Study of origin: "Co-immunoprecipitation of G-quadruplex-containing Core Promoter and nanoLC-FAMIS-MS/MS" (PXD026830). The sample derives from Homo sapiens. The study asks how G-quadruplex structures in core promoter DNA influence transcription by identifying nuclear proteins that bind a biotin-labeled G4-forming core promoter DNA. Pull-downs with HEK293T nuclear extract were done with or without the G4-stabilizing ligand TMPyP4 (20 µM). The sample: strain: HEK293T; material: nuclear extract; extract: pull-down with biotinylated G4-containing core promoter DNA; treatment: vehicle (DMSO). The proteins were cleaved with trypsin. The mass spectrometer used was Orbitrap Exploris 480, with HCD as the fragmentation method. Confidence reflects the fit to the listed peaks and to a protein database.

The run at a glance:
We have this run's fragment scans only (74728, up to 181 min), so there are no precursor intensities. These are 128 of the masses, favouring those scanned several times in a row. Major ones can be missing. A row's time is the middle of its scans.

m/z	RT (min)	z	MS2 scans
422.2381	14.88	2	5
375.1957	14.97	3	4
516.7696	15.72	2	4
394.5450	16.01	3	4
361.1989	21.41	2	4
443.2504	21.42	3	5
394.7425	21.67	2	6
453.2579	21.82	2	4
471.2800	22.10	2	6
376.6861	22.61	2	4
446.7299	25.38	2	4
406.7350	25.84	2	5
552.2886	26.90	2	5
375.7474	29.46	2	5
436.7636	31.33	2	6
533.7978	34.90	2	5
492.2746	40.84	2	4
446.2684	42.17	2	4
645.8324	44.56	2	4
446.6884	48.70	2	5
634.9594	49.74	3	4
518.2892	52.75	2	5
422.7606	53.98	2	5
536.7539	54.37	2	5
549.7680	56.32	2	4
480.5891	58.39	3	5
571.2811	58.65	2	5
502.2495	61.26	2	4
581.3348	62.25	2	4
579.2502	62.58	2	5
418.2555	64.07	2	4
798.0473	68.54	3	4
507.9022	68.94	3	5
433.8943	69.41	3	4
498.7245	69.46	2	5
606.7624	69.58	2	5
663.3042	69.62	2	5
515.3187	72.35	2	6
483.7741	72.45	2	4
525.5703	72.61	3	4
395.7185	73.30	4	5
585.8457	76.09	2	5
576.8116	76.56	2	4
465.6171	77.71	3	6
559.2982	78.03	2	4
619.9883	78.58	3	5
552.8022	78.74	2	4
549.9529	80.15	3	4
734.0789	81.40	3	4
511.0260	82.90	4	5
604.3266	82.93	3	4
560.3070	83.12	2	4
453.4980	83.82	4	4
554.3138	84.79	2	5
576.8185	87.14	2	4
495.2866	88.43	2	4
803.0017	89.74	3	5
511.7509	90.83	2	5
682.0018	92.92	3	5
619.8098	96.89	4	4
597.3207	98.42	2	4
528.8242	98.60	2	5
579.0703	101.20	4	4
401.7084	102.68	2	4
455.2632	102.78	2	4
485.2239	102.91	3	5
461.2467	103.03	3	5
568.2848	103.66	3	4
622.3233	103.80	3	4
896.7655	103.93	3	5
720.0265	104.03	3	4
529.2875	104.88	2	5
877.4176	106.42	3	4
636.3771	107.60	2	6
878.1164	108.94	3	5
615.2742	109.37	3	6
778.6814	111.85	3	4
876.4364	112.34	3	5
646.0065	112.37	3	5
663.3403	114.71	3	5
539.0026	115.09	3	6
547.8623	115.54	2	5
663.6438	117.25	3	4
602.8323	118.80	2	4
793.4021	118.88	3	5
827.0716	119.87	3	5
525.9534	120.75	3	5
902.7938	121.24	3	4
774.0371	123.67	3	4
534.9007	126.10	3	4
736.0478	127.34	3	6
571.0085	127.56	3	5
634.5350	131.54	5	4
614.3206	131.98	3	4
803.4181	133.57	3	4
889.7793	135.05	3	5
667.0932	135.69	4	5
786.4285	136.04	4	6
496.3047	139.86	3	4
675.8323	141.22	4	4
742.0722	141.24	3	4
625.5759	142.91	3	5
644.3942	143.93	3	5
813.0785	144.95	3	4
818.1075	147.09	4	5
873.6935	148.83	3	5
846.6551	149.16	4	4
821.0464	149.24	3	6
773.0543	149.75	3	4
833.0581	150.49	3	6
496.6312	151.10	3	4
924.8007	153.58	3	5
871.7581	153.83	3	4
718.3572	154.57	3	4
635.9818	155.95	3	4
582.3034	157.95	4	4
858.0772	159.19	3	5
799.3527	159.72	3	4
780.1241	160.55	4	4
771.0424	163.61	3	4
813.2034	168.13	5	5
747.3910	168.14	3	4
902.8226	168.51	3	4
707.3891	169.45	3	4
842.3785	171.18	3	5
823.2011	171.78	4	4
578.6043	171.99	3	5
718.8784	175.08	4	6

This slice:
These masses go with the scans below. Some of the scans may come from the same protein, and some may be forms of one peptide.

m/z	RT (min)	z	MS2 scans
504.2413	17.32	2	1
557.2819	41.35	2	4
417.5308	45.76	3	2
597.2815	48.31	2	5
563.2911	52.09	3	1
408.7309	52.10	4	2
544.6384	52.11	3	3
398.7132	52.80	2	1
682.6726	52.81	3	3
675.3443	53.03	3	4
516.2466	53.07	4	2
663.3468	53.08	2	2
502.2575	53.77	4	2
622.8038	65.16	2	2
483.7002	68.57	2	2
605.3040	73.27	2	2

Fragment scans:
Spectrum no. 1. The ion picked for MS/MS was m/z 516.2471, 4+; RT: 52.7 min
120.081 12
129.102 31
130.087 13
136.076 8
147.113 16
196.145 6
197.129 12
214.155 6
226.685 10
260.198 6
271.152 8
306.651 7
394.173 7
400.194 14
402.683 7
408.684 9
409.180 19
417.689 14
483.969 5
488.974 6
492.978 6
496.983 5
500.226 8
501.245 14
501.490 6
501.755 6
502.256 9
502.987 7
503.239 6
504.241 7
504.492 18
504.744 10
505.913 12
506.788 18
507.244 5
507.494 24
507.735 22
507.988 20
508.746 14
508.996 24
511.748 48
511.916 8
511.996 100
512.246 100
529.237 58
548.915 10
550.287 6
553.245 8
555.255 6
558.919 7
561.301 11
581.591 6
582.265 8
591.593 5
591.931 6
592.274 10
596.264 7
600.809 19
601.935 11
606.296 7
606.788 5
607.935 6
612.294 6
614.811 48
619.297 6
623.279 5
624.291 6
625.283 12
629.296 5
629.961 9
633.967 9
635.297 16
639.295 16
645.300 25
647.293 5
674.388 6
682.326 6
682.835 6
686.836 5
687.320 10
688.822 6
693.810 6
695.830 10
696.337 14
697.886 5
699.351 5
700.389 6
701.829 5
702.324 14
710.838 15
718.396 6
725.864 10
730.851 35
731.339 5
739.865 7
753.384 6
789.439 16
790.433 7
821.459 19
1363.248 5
Likeliest peptide: unknown

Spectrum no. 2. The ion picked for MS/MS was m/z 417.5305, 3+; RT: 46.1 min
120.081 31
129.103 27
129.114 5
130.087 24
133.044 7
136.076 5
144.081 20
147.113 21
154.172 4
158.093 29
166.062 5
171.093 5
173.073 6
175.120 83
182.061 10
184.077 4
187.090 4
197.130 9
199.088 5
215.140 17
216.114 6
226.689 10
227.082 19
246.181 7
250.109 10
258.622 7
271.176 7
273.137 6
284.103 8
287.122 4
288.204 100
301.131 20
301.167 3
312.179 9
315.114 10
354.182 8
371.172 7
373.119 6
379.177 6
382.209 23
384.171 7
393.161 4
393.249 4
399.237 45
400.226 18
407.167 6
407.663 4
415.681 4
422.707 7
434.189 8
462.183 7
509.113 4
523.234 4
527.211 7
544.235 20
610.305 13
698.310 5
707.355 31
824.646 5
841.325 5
Likeliest peptide: (+57.02)-WYHPGC(+57.02)FVK
Estimated confidence: 0.65
Close rivals: none found
Source protein: Poly [ADP-ribose] polymerase 1 (PARP1, P09874), if the peptide is right
Peaks accounted for: 120.081: imm(F); 129.103: y1-H2O; 130.087: y1-NH3; 133.044: imm(C(cam)); 136.076: imm(Y); 147.113: y1; 197.130: y3++; 216.114: a1; 246.181: y2; 315.114: internal PGC(+57.02); 354.182: y6++; 379.177: a2; 393.249: y3; 407.167: b2; 422.707: y7++; 462.183: internal PGC(+57.02)F; 544.235: b3; 610.305: y5; 698.310: b5; 707.355: y6

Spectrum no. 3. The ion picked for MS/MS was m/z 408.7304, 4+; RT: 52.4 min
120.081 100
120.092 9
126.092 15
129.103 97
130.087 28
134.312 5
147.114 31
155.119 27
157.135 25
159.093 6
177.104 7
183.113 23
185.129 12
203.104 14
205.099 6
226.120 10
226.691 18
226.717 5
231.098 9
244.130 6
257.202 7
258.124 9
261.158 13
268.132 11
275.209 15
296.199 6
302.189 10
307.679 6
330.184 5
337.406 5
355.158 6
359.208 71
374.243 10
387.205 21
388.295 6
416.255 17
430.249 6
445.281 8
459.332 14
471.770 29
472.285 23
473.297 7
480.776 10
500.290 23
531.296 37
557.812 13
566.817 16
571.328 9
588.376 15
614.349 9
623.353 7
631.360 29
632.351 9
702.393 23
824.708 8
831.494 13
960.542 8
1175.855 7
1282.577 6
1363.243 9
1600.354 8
Likeliest peptide: GFS(-18.01)LLATEDKEALKK
Estimated confidence: 0.80
Close rivals: none found
Source protein: Poly [ADP-ribose] polymerase 1 (PARP1, P09874), if the peptide is right
Peaks accounted for: 120.081: imm(F); 129.103: y1-H2O; 130.087: y1-NH3; 147.114: y1; 155.119: internal S(-18.01)L-CO; 157.135: internal LA-CO; 177.104: a2; 183.113: internal S(-18.01)L; 185.129: internal LA; 203.104: internal TE-CO; 205.099: b2; 231.098: internal TE; 244.130: internal DK; 275.209: y2; 296.199: internal S(-18.01)LL; 330.184: internal FS(-18.01)L; 359.208: a4; 387.205: b4; 388.295: y3; 416.255: y7++; 459.332: y4; 471.770: y8-H2O++; 480.776: y8++; 500.290: b5; 531.296: y9++; 557.812: y10-H2O++; 566.817: y10++; 571.328: b6; 588.376: y5; 614.349: y11-H2O++; 831.494: y7; 960.542: y8

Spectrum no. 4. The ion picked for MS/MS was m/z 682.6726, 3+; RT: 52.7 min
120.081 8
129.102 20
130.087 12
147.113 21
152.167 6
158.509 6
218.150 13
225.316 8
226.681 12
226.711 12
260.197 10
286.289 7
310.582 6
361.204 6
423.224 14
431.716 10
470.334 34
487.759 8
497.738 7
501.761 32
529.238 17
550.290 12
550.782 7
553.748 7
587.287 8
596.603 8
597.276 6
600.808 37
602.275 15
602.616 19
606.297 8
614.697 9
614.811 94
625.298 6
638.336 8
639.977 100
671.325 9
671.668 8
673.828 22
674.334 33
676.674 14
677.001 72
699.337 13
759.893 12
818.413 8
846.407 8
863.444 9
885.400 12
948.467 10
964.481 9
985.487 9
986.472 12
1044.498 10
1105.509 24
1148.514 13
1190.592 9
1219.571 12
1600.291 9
Likeliest peptide: no peptide assigned

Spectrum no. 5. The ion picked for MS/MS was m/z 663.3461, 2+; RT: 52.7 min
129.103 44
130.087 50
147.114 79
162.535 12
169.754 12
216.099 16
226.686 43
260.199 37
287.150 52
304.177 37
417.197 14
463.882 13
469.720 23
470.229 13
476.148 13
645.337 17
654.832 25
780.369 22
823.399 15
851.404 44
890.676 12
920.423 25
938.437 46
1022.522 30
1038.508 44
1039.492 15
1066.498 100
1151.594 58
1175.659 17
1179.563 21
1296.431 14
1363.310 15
Likeliest peptide: FRPEYSASQLK
Estimated confidence: 0.99
Close rivals: none found
Source protein: Poly [ADP-ribose] polymerase 1 (PARP1, P09874)
Peaks accounted for: 129.103: y1-H2O; 130.087: y1-NH3; 147.114: y1; 216.099: internal SQ; 260.199: y2; 287.150: b2-NH3; 304.177: b2; 417.197: b7-H2O++; 469.720: b8++; 654.832: parent-NH3++; 780.369: b6; 851.404: b7; 920.423: b8-H2O; 938.437: b8; 1022.522: y9; 1038.508: a9; 1066.498: b9; 1151.594: a10; 1179.563: b10

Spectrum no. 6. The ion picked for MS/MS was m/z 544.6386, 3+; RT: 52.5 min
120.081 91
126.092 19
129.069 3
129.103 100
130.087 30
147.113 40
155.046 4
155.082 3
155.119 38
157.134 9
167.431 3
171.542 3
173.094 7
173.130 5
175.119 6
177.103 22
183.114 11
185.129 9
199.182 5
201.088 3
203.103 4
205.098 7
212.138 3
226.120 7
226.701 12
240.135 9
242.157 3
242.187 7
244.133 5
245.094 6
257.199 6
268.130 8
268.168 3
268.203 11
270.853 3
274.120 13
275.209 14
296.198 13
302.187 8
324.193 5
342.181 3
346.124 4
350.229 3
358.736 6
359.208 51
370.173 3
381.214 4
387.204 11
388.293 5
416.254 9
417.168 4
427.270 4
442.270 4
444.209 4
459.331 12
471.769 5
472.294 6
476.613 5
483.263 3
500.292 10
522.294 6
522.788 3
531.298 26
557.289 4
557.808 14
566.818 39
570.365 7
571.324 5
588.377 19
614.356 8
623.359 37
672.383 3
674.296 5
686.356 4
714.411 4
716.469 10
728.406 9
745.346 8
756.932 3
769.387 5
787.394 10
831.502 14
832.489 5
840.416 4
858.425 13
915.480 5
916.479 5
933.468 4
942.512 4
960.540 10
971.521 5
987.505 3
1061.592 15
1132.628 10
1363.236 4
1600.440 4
Likeliest peptide: GFS(-18.01)LLATEDKEALKK
Estimated confidence: 0.85
Close rivals: none found
Source protein: Poly [ADP-ribose] polymerase 1 (PARP1, P09874)
Peaks accounted for: 120.081: imm(F); 129.103: y1-H2O; 130.087: y1-NH3; 147.113: y1; 155.082: internal AT-H2O; 155.119: internal S(-18.01)L-CO; 157.134: internal LA-CO; 173.094: internal AT; 177.103: a2; 183.114: internal S(-18.01)L; 185.129: internal LA; 201.088: internal EA; 205.098: b2; 242.187: internal LK; 257.199: y2-H2O; 274.120: b3; 275.209: y2; 296.198: internal S(-18.01)LL; 346.124: internal TED; 350.229: y6-NH3++; 358.736: y6++; 359.208: a4; 387.204: b4; 388.293: y3; 416.254: y7++; 442.270: internal KEAL; 444.209: internal DKEA; 459.331: y4; 471.769: y8-H2O++; 472.294: a5; 476.613: y13+++; 500.292: b5; 522.294: y9-H2O++; 522.788: y9-NH3++; 531.298: y9++; 557.808: y10-H2O++; 566.818: y10++; 570.365: y5-H2O; 571.324: b6; 588.377: y5; 614.356: y11-H2O++; 623.359: y11++; 672.383: b7; 714.411: y13++; 716.469: y6; 831.502: y7; 960.540: y8; 1061.592: y9; 1132.628: y10

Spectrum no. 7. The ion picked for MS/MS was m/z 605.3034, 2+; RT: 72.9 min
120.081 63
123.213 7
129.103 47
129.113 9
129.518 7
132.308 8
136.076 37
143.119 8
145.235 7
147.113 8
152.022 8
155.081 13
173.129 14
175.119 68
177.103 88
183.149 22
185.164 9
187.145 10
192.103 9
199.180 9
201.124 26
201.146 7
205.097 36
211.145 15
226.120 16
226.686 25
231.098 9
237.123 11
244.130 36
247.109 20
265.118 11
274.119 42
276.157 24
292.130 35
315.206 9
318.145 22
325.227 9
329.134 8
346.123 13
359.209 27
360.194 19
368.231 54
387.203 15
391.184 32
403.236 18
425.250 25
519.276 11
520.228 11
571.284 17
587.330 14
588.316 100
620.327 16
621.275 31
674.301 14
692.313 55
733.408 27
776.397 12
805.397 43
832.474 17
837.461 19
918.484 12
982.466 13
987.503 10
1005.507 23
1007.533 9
Likeliest peptide: GFSLLATEDKE
Estimated confidence: 0.99
Close rivals: none found
Source protein: Poly [ADP-ribose] polymerase 1 (PARP1, P09874)
Peaks accounted for: 120.081: imm(F); 177.103: a2; 205.097: b2; 274.119: b3-H2O; 276.157: y2; 292.130: b3; 387.203: b4-H2O; 391.184: y3; 520.228: y4; 621.275: y5; 674.301: y6-H2O; 692.313: y6; 805.397: y7; 918.484: y8; 987.503: y9-H2O; 1005.507: y9

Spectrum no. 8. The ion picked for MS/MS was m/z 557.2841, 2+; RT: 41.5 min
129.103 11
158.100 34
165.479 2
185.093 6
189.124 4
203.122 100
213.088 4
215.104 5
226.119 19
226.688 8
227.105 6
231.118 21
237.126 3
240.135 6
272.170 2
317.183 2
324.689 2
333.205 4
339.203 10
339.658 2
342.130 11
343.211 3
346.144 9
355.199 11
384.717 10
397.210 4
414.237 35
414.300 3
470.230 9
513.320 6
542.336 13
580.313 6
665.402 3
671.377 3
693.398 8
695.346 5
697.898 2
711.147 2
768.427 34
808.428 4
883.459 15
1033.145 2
Likeliest peptide: MVDPEKPQLG
Estimated confidence: 0.99
Close rivals: none found
Source protein: Poly [ADP-ribose] polymerase 1 (PARP1, P09874)
Peaks accounted for: 185.093: internal DP-CO; 189.124: y2; 203.122: a2; 213.088: internal DP; 215.104: internal VD; 226.119: internal PQ; 227.105: internal PE; 231.118: b2; 317.183: y3; 339.203: internal PQL; 342.130: internal DPE; 346.144: b3; 355.199: internal PEK; 384.717: y7++; 397.210: y4-NH3; 414.237: y4; 470.230: internal DPEK; 542.336: y5; 580.313: internal PEKPQ; 671.377: y6; 693.398: internal PEKPQL; 768.427: y7; 883.459: y8

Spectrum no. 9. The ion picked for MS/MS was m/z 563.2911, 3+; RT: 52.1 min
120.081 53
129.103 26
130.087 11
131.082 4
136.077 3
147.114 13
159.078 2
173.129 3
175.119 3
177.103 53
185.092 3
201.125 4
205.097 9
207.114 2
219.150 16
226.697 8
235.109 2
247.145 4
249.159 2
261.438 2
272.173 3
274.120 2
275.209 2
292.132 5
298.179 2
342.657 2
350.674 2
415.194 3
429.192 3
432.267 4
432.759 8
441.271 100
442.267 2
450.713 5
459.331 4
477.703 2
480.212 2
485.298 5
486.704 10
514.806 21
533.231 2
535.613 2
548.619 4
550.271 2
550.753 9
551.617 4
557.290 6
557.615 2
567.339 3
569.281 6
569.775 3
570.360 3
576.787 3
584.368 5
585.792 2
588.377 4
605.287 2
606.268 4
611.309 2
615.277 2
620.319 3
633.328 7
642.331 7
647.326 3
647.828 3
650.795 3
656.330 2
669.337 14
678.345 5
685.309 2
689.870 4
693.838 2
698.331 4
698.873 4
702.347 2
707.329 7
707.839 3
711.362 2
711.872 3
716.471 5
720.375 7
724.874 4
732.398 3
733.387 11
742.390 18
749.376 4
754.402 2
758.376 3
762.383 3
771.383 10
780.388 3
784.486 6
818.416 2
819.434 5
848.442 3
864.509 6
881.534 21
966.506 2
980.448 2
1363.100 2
Relative to scan 6, the neutral mass is about 55.96 Da heavier. Shared peaks include that scan's b2, y1, y2, y4, y5 and y6. Shifted by that mass, divided by the ion's charge: that scan's y13++ to 742.390.
Likeliest peptide: GFSLLATEDKEALKK plus a calcium ion in place of two protons (+37.947 Da), site not determined
Estimated confidence: 0.90
Close rivals: none found
Source protein: Poly [ADP-ribose] polymerase 1 (PARP1, P09874)
Peaks accounted for: 120.081: imm(F); 129.103: y1-H2O; 130.087: y1-NH3; 147.114: y1; 173.129: internal SL-CO; 177.103: a2; 201.125: internal SL; 205.097: b2; 207.114: internal FS-CO; 235.109: internal FS; 274.120: b3-H2O; 275.209: y2; 292.132: b3; 442.267: internal KEAL; 459.331: y4; 550.271: y9++; 550.753: b10++; 557.290: parent-H2O+++; 557.615: parent-NH3+++; 570.360: y5-H2O; 576.787: y10-H2O++; 585.792: y10++; 588.377: y5; 606.268: b11-H2O++; 615.277: b11++; 633.328: y11-H2O++; 642.331: y11++; 650.795: b12++; 689.870: y12-H2O++; 698.331: b13-H2O++; 698.873: y12++; 707.329: b13++; 716.471: y6; 733.387: y13-H2O++; 742.390: y13++; 762.383: b14-H2O++; 771.383: b14++; 819.434: b8

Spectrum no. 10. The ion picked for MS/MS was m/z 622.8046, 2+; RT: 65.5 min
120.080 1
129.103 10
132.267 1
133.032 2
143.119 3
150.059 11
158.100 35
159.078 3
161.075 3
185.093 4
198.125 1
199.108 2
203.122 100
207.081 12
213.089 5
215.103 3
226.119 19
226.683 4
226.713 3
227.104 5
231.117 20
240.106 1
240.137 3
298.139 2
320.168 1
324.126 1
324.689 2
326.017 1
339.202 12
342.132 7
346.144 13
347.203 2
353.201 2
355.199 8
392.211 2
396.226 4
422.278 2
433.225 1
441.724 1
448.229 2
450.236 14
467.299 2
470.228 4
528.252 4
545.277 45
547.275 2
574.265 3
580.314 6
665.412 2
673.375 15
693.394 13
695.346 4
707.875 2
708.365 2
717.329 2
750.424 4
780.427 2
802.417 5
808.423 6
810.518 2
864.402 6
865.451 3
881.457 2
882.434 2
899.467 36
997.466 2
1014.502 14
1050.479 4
Relative to scan 8, this peptide measures about 131.04 Da heavier. Recurring here: that scan's b2 and b3. Moved by the same mass: scan 8's y2 to 320.168 (y3 here), y3 to 448.229 (y4 here), y4 to 545.277 (y5 here), y5 to 673.375 (y6 here), y6 to 802.417 (y7 here).
Likeliest peptide: MVDPEKPQLGM
Estimated confidence: 0.99
Close rivals: none found
Source protein: Poly [ADP-ribose] polymerase 1 (PARP1, P09874)
Peaks accounted for: 150.059: y1; 185.093: internal DP-CO; 198.125: internal PQ-CO; 199.108: internal PE-CO; 203.122: a2; 207.081: y2; 213.089: internal DP; 215.103: internal VD; 226.119: internal PQ; 227.104: internal PE; 231.117: b2; 320.168: y3; 339.202: internal PQL; 342.132: internal DPE; 346.144: b3; 355.199: internal PEK; 396.226: internal PQLG; 441.724: y8-NH3++; 448.229: y4; 450.236: y8++; 467.299: internal KPQL; 470.228: internal DPEK; 528.252: y5-NH3; 545.277: y5; 580.314: internal PEKPQ; 673.375: y6; 693.394: internal PEKPQL; 802.417: y7; 881.457: y8-H2O; 882.434: y8-NH3; 899.467: y8; 997.466: y9-NH3; 1014.502: y9

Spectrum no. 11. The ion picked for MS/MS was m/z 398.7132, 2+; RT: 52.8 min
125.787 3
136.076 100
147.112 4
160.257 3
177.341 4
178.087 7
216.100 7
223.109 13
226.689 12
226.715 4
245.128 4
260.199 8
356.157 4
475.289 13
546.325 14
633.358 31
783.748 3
Likeliest peptide: YSASQLK
Estimated confidence: 0.99
Close rivals: none found
Source protein: Poly [ADP-ribose] polymerase 1 (PARP1, P09874)
Peaks accounted for: 136.076: imm(Y); 147.112: y1; 216.100: internal SQ; 223.109: a2; 260.199: y2; 475.289: y4; 546.325: y5; 633.358: y6

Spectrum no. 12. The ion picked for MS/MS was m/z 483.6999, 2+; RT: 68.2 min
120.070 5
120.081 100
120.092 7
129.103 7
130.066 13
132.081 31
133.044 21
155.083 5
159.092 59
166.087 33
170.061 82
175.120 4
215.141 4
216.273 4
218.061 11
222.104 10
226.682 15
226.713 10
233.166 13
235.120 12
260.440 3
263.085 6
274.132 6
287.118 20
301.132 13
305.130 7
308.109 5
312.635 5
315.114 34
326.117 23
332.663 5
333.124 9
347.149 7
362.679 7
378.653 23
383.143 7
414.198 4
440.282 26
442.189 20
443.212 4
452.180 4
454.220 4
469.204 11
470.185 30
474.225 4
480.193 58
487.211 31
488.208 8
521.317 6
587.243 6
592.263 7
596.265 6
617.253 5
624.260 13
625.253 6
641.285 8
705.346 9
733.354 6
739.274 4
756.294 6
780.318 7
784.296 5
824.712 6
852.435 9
Likeliest peptide: WYHPGC(+57.02)F
Estimated confidence: 0.99
Close rivals: none found
Source protein: Poly [ADP-ribose] polymerase 1 (PARP1, P09874)
Peaks accounted for: 120.081: imm(F); 133.044: imm(C(cam)); 159.092: imm(W); 166.087: y1; 308.109: y2-H2O; 315.114: internal PGC(+57.02); 326.117: y2; 383.143: y3; 469.204: b3-H2O; 480.193: y4; 487.211: b3; 617.253: y5; 641.285: b5; 780.318: y6

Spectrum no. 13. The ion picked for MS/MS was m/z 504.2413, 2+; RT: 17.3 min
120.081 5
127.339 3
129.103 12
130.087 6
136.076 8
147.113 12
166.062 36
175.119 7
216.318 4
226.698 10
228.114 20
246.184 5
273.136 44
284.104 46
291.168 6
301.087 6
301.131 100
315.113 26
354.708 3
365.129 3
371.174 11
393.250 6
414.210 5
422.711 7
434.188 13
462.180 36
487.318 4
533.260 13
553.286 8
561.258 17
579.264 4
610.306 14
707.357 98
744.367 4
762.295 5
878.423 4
Likeliest peptide: YHPGC(+57.02)FVK
Estimated confidence: 0.99
Close rivals: none found
Source protein: Poly [ADP-ribose] polymerase 1 (PARP1, P09874)
Peaks accounted for: 120.081: imm(F); 129.103: y1-H2O; 130.087: y1-NH3; 136.076: imm(Y); 147.113: y1; 246.184: y2; 273.136: a2; 301.131: b2; 315.113: internal PGC(+57.02); 365.129: internal GC(+57.02)F; 393.250: y3; 422.711: y7++; 462.180: internal PGC(+57.02)F; 553.286: y4; 610.306: y5; 707.357: y6; 762.295: b6

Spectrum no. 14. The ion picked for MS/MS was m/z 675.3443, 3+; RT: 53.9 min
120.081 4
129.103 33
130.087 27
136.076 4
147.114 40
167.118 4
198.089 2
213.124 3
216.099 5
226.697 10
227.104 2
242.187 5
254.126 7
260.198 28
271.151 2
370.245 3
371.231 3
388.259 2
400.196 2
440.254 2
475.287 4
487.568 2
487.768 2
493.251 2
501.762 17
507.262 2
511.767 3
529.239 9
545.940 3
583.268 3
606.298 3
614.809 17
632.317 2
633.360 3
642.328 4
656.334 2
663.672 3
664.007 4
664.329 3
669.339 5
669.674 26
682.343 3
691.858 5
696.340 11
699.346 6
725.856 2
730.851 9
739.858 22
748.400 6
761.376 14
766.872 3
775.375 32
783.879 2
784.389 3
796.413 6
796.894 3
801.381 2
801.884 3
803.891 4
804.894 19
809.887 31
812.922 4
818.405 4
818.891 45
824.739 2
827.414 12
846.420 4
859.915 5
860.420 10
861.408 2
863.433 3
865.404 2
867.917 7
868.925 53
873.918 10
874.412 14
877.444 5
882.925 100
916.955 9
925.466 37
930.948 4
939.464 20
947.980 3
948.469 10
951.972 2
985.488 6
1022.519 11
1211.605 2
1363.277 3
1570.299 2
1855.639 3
Compared with scan 5, this peptide measures about 698.33 Da heavier. Recurring here: that scan's y1, y2 and y9. Moved by the same mass, divided by the ion's charge: that scan's b8++ to 818.891 (b14++ here).
Likeliest peptide: NREELGFRPEYSASQLK
Estimated confidence: 0.99
Close rivals: none found
Source protein: Poly [ADP-ribose] polymerase 1 (PARP1, P09874)
Peaks accounted for: 120.081: imm(F); 129.103: y1-H2O; 130.087: y1-NH3; 136.076: imm(Y); 147.114: y1; 198.089: internal SQ-H2O; 216.099: internal SQ; 227.104: internal PE; 242.187: y2-H2O; 254.126: b2-NH3; 260.198: y2; 271.151: b2; 370.245: y3-H2O; 371.231: y3-NH3; 388.259: y3; 400.196: b3; 475.287: y4; 493.251: b8-NH3++; 501.762: b8++; 511.767: y9++; 529.239: b4; 606.298: b10-NH3++; 614.809: b10++; 633.360: y6; 642.328: b5; 669.339: parent-H2O+++; 669.674: parent-NH3+++; 691.858: y12++; 696.340: b11++; 699.346: b6; 730.851: b12-H2O++; 739.858: b12++; 748.400: y13++; 766.872: b13-NH3++; 775.375: b13++; 809.887: b14-H2O++; 812.922: y14++; 818.891: b14++; 846.420: b7; 868.925: y15-NH3++; 873.918: b15-H2O++; 874.412: b15-NH3++; 877.444: y15++; 882.925: b15++; 925.466: y8; 930.948: b16-NH3++; 939.464: b16++; 985.488: b8-NH3; 1022.519: y9

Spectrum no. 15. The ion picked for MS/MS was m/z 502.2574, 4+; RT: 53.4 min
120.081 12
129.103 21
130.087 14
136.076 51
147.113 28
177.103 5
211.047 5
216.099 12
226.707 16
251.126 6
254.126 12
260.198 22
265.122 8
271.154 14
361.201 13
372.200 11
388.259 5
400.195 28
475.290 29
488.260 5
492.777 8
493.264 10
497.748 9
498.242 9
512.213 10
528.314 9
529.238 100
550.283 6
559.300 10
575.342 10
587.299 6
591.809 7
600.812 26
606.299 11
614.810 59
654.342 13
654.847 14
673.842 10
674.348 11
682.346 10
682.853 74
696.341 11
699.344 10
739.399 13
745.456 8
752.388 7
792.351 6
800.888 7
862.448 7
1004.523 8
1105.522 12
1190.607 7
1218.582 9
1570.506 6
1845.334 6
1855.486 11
Compared with scan 14, this peptide measures about 18.01 Da lighter. Shared peaks include that scan's b4, b6, b10++, b11++, y1, y2, y3 and y4. Moved by the same mass, divided by the ion's charge: that scan's y12++ to 682.853, y13++ to 739.399.
Likeliest peptide: NREELGFRPEYS(-18.01)ASQLK
Estimated confidence: 0.70
Close rivals: NREELGFRPEYSAS(-18.01)QLK, probability 0.10
The peaks do not settle the modification site.
Source protein: Poly [ADP-ribose] polymerase 1 (PARP1, P09874)
Peaks accounted for, assuming the first: 120.081: imm(F); 129.103: y1-H2O; 130.087: y1-NH3; 136.076: imm(Y); 147.113: y1; 216.099: internal SQ; 254.126: b2-NH3; 260.198: y2; 265.122: b4++; 271.154: b2; 361.201: internal GFR; 372.200: a3; 388.259: y3; 400.195: b3; 475.290: y4; 493.264: y13+++; 512.213: b4-NH3; 528.314: y5-H2O; 529.238: b4; 550.283: b9++; 606.299: b10-NH3++; 614.810: b10++; 654.342: y11++; 654.847: y11++ 13C; 673.842: y12-H2O++; 674.348: y12-NH3++; 682.853: y12++; 696.341: b11++; 699.344: b6; 739.399: y13++; 800.888: b14-H2O++

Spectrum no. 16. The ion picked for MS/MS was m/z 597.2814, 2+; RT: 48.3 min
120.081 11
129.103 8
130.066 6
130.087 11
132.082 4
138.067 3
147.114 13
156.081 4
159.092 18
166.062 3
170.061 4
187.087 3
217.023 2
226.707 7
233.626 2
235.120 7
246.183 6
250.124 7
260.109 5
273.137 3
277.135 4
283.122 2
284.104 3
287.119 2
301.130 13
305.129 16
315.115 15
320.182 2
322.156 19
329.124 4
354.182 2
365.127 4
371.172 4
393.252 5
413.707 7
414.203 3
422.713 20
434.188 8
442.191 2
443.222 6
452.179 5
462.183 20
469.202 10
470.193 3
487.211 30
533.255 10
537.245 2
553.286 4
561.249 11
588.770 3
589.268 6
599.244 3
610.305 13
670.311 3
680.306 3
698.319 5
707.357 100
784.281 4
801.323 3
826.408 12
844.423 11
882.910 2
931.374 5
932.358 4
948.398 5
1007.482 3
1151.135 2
Compared with scan 13, this peptide measures about 186.08 Da heavier. Shared peaks include scan 13's y1, y2, y3, y4, y5, y6 and y7++. Moved by the same mass: scan 13's b2 to 487.211 (b3 here).
Likeliest peptide: WYHPGC(+57.02)FVK
Estimated confidence: 0.99
Close rivals: none found
Source protein: Poly [ADP-ribose] polymerase 1 (PARP1, P09874)
Peaks accounted for: 120.081: imm(F); 129.103: y1-H2O; 130.087: y1-NH3; 147.114: y1; 159.092: imm(W); 235.120: internal HP; 246.183: y2; 273.137: internal YH-CO; 301.130: internal YH; 315.115: internal PGC(+57.02); 322.156: a2; 354.182: y6++; 365.127: internal GC(+57.02)F; 393.252: y3; 414.203: y7-NH3++; 422.713: y7++; 462.183: internal PGC(+57.02)F; 469.202: b3-H2O; 487.211: b3; 553.286: y4; 561.249: internal PGC(+57.02)FV; 588.770: parent-NH3++; 610.305: y5; 707.357: y6; 801.323: b6; 844.423: y7; 948.398: b7; 1007.482: y8

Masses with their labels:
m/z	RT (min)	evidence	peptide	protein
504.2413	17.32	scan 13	YHPGC(+57.02)FVK	PARP1
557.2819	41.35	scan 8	MVDPEKPQLG	PARP1
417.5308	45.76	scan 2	(+57.02)-WYHPGC(+57.02)FVK (uncertain)	PARP1, if the peptide is right
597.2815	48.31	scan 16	WYHPGC(+57.02)FVK	PARP1
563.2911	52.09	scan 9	GFSLLATEDKEALKK with a calcium ion in place of two protons (+37.947 Da) (unlocalised)	PARP1
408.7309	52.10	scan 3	GFS(-18.01)LLATEDKEALKK (uncertain)	PARP1, if the peptide is right
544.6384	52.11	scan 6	GFS(-18.01)LLATEDKEALKK	PARP1
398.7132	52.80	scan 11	YSASQLK	PARP1
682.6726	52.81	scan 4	unknown	-
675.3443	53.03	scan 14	NREELGFRPEYSASQLK	PARP1
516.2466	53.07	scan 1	unknown	-
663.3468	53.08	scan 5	FRPEYSASQLK	PARP1
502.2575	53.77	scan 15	NREELGFRPEYS(-18.01)ASQLK (site uncertain)	PARP1
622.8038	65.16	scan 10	MVDPEKPQLGM	PARP1
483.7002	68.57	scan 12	WYHPGC(+57.02)F	PARP1
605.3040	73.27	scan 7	GFSLLATEDKE	PARP1

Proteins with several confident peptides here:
- Scans 5, 6, 7, 8, 9, 10, 11, 12, 13, 14, 15 and 16: 10 peptides of Poly [ADP-ribose] polymerase 1 (PARP1, P09874). These scans cover residues 143-153 and 157-197 of its 1014 residues. Scans 2 and 3 may belong here too.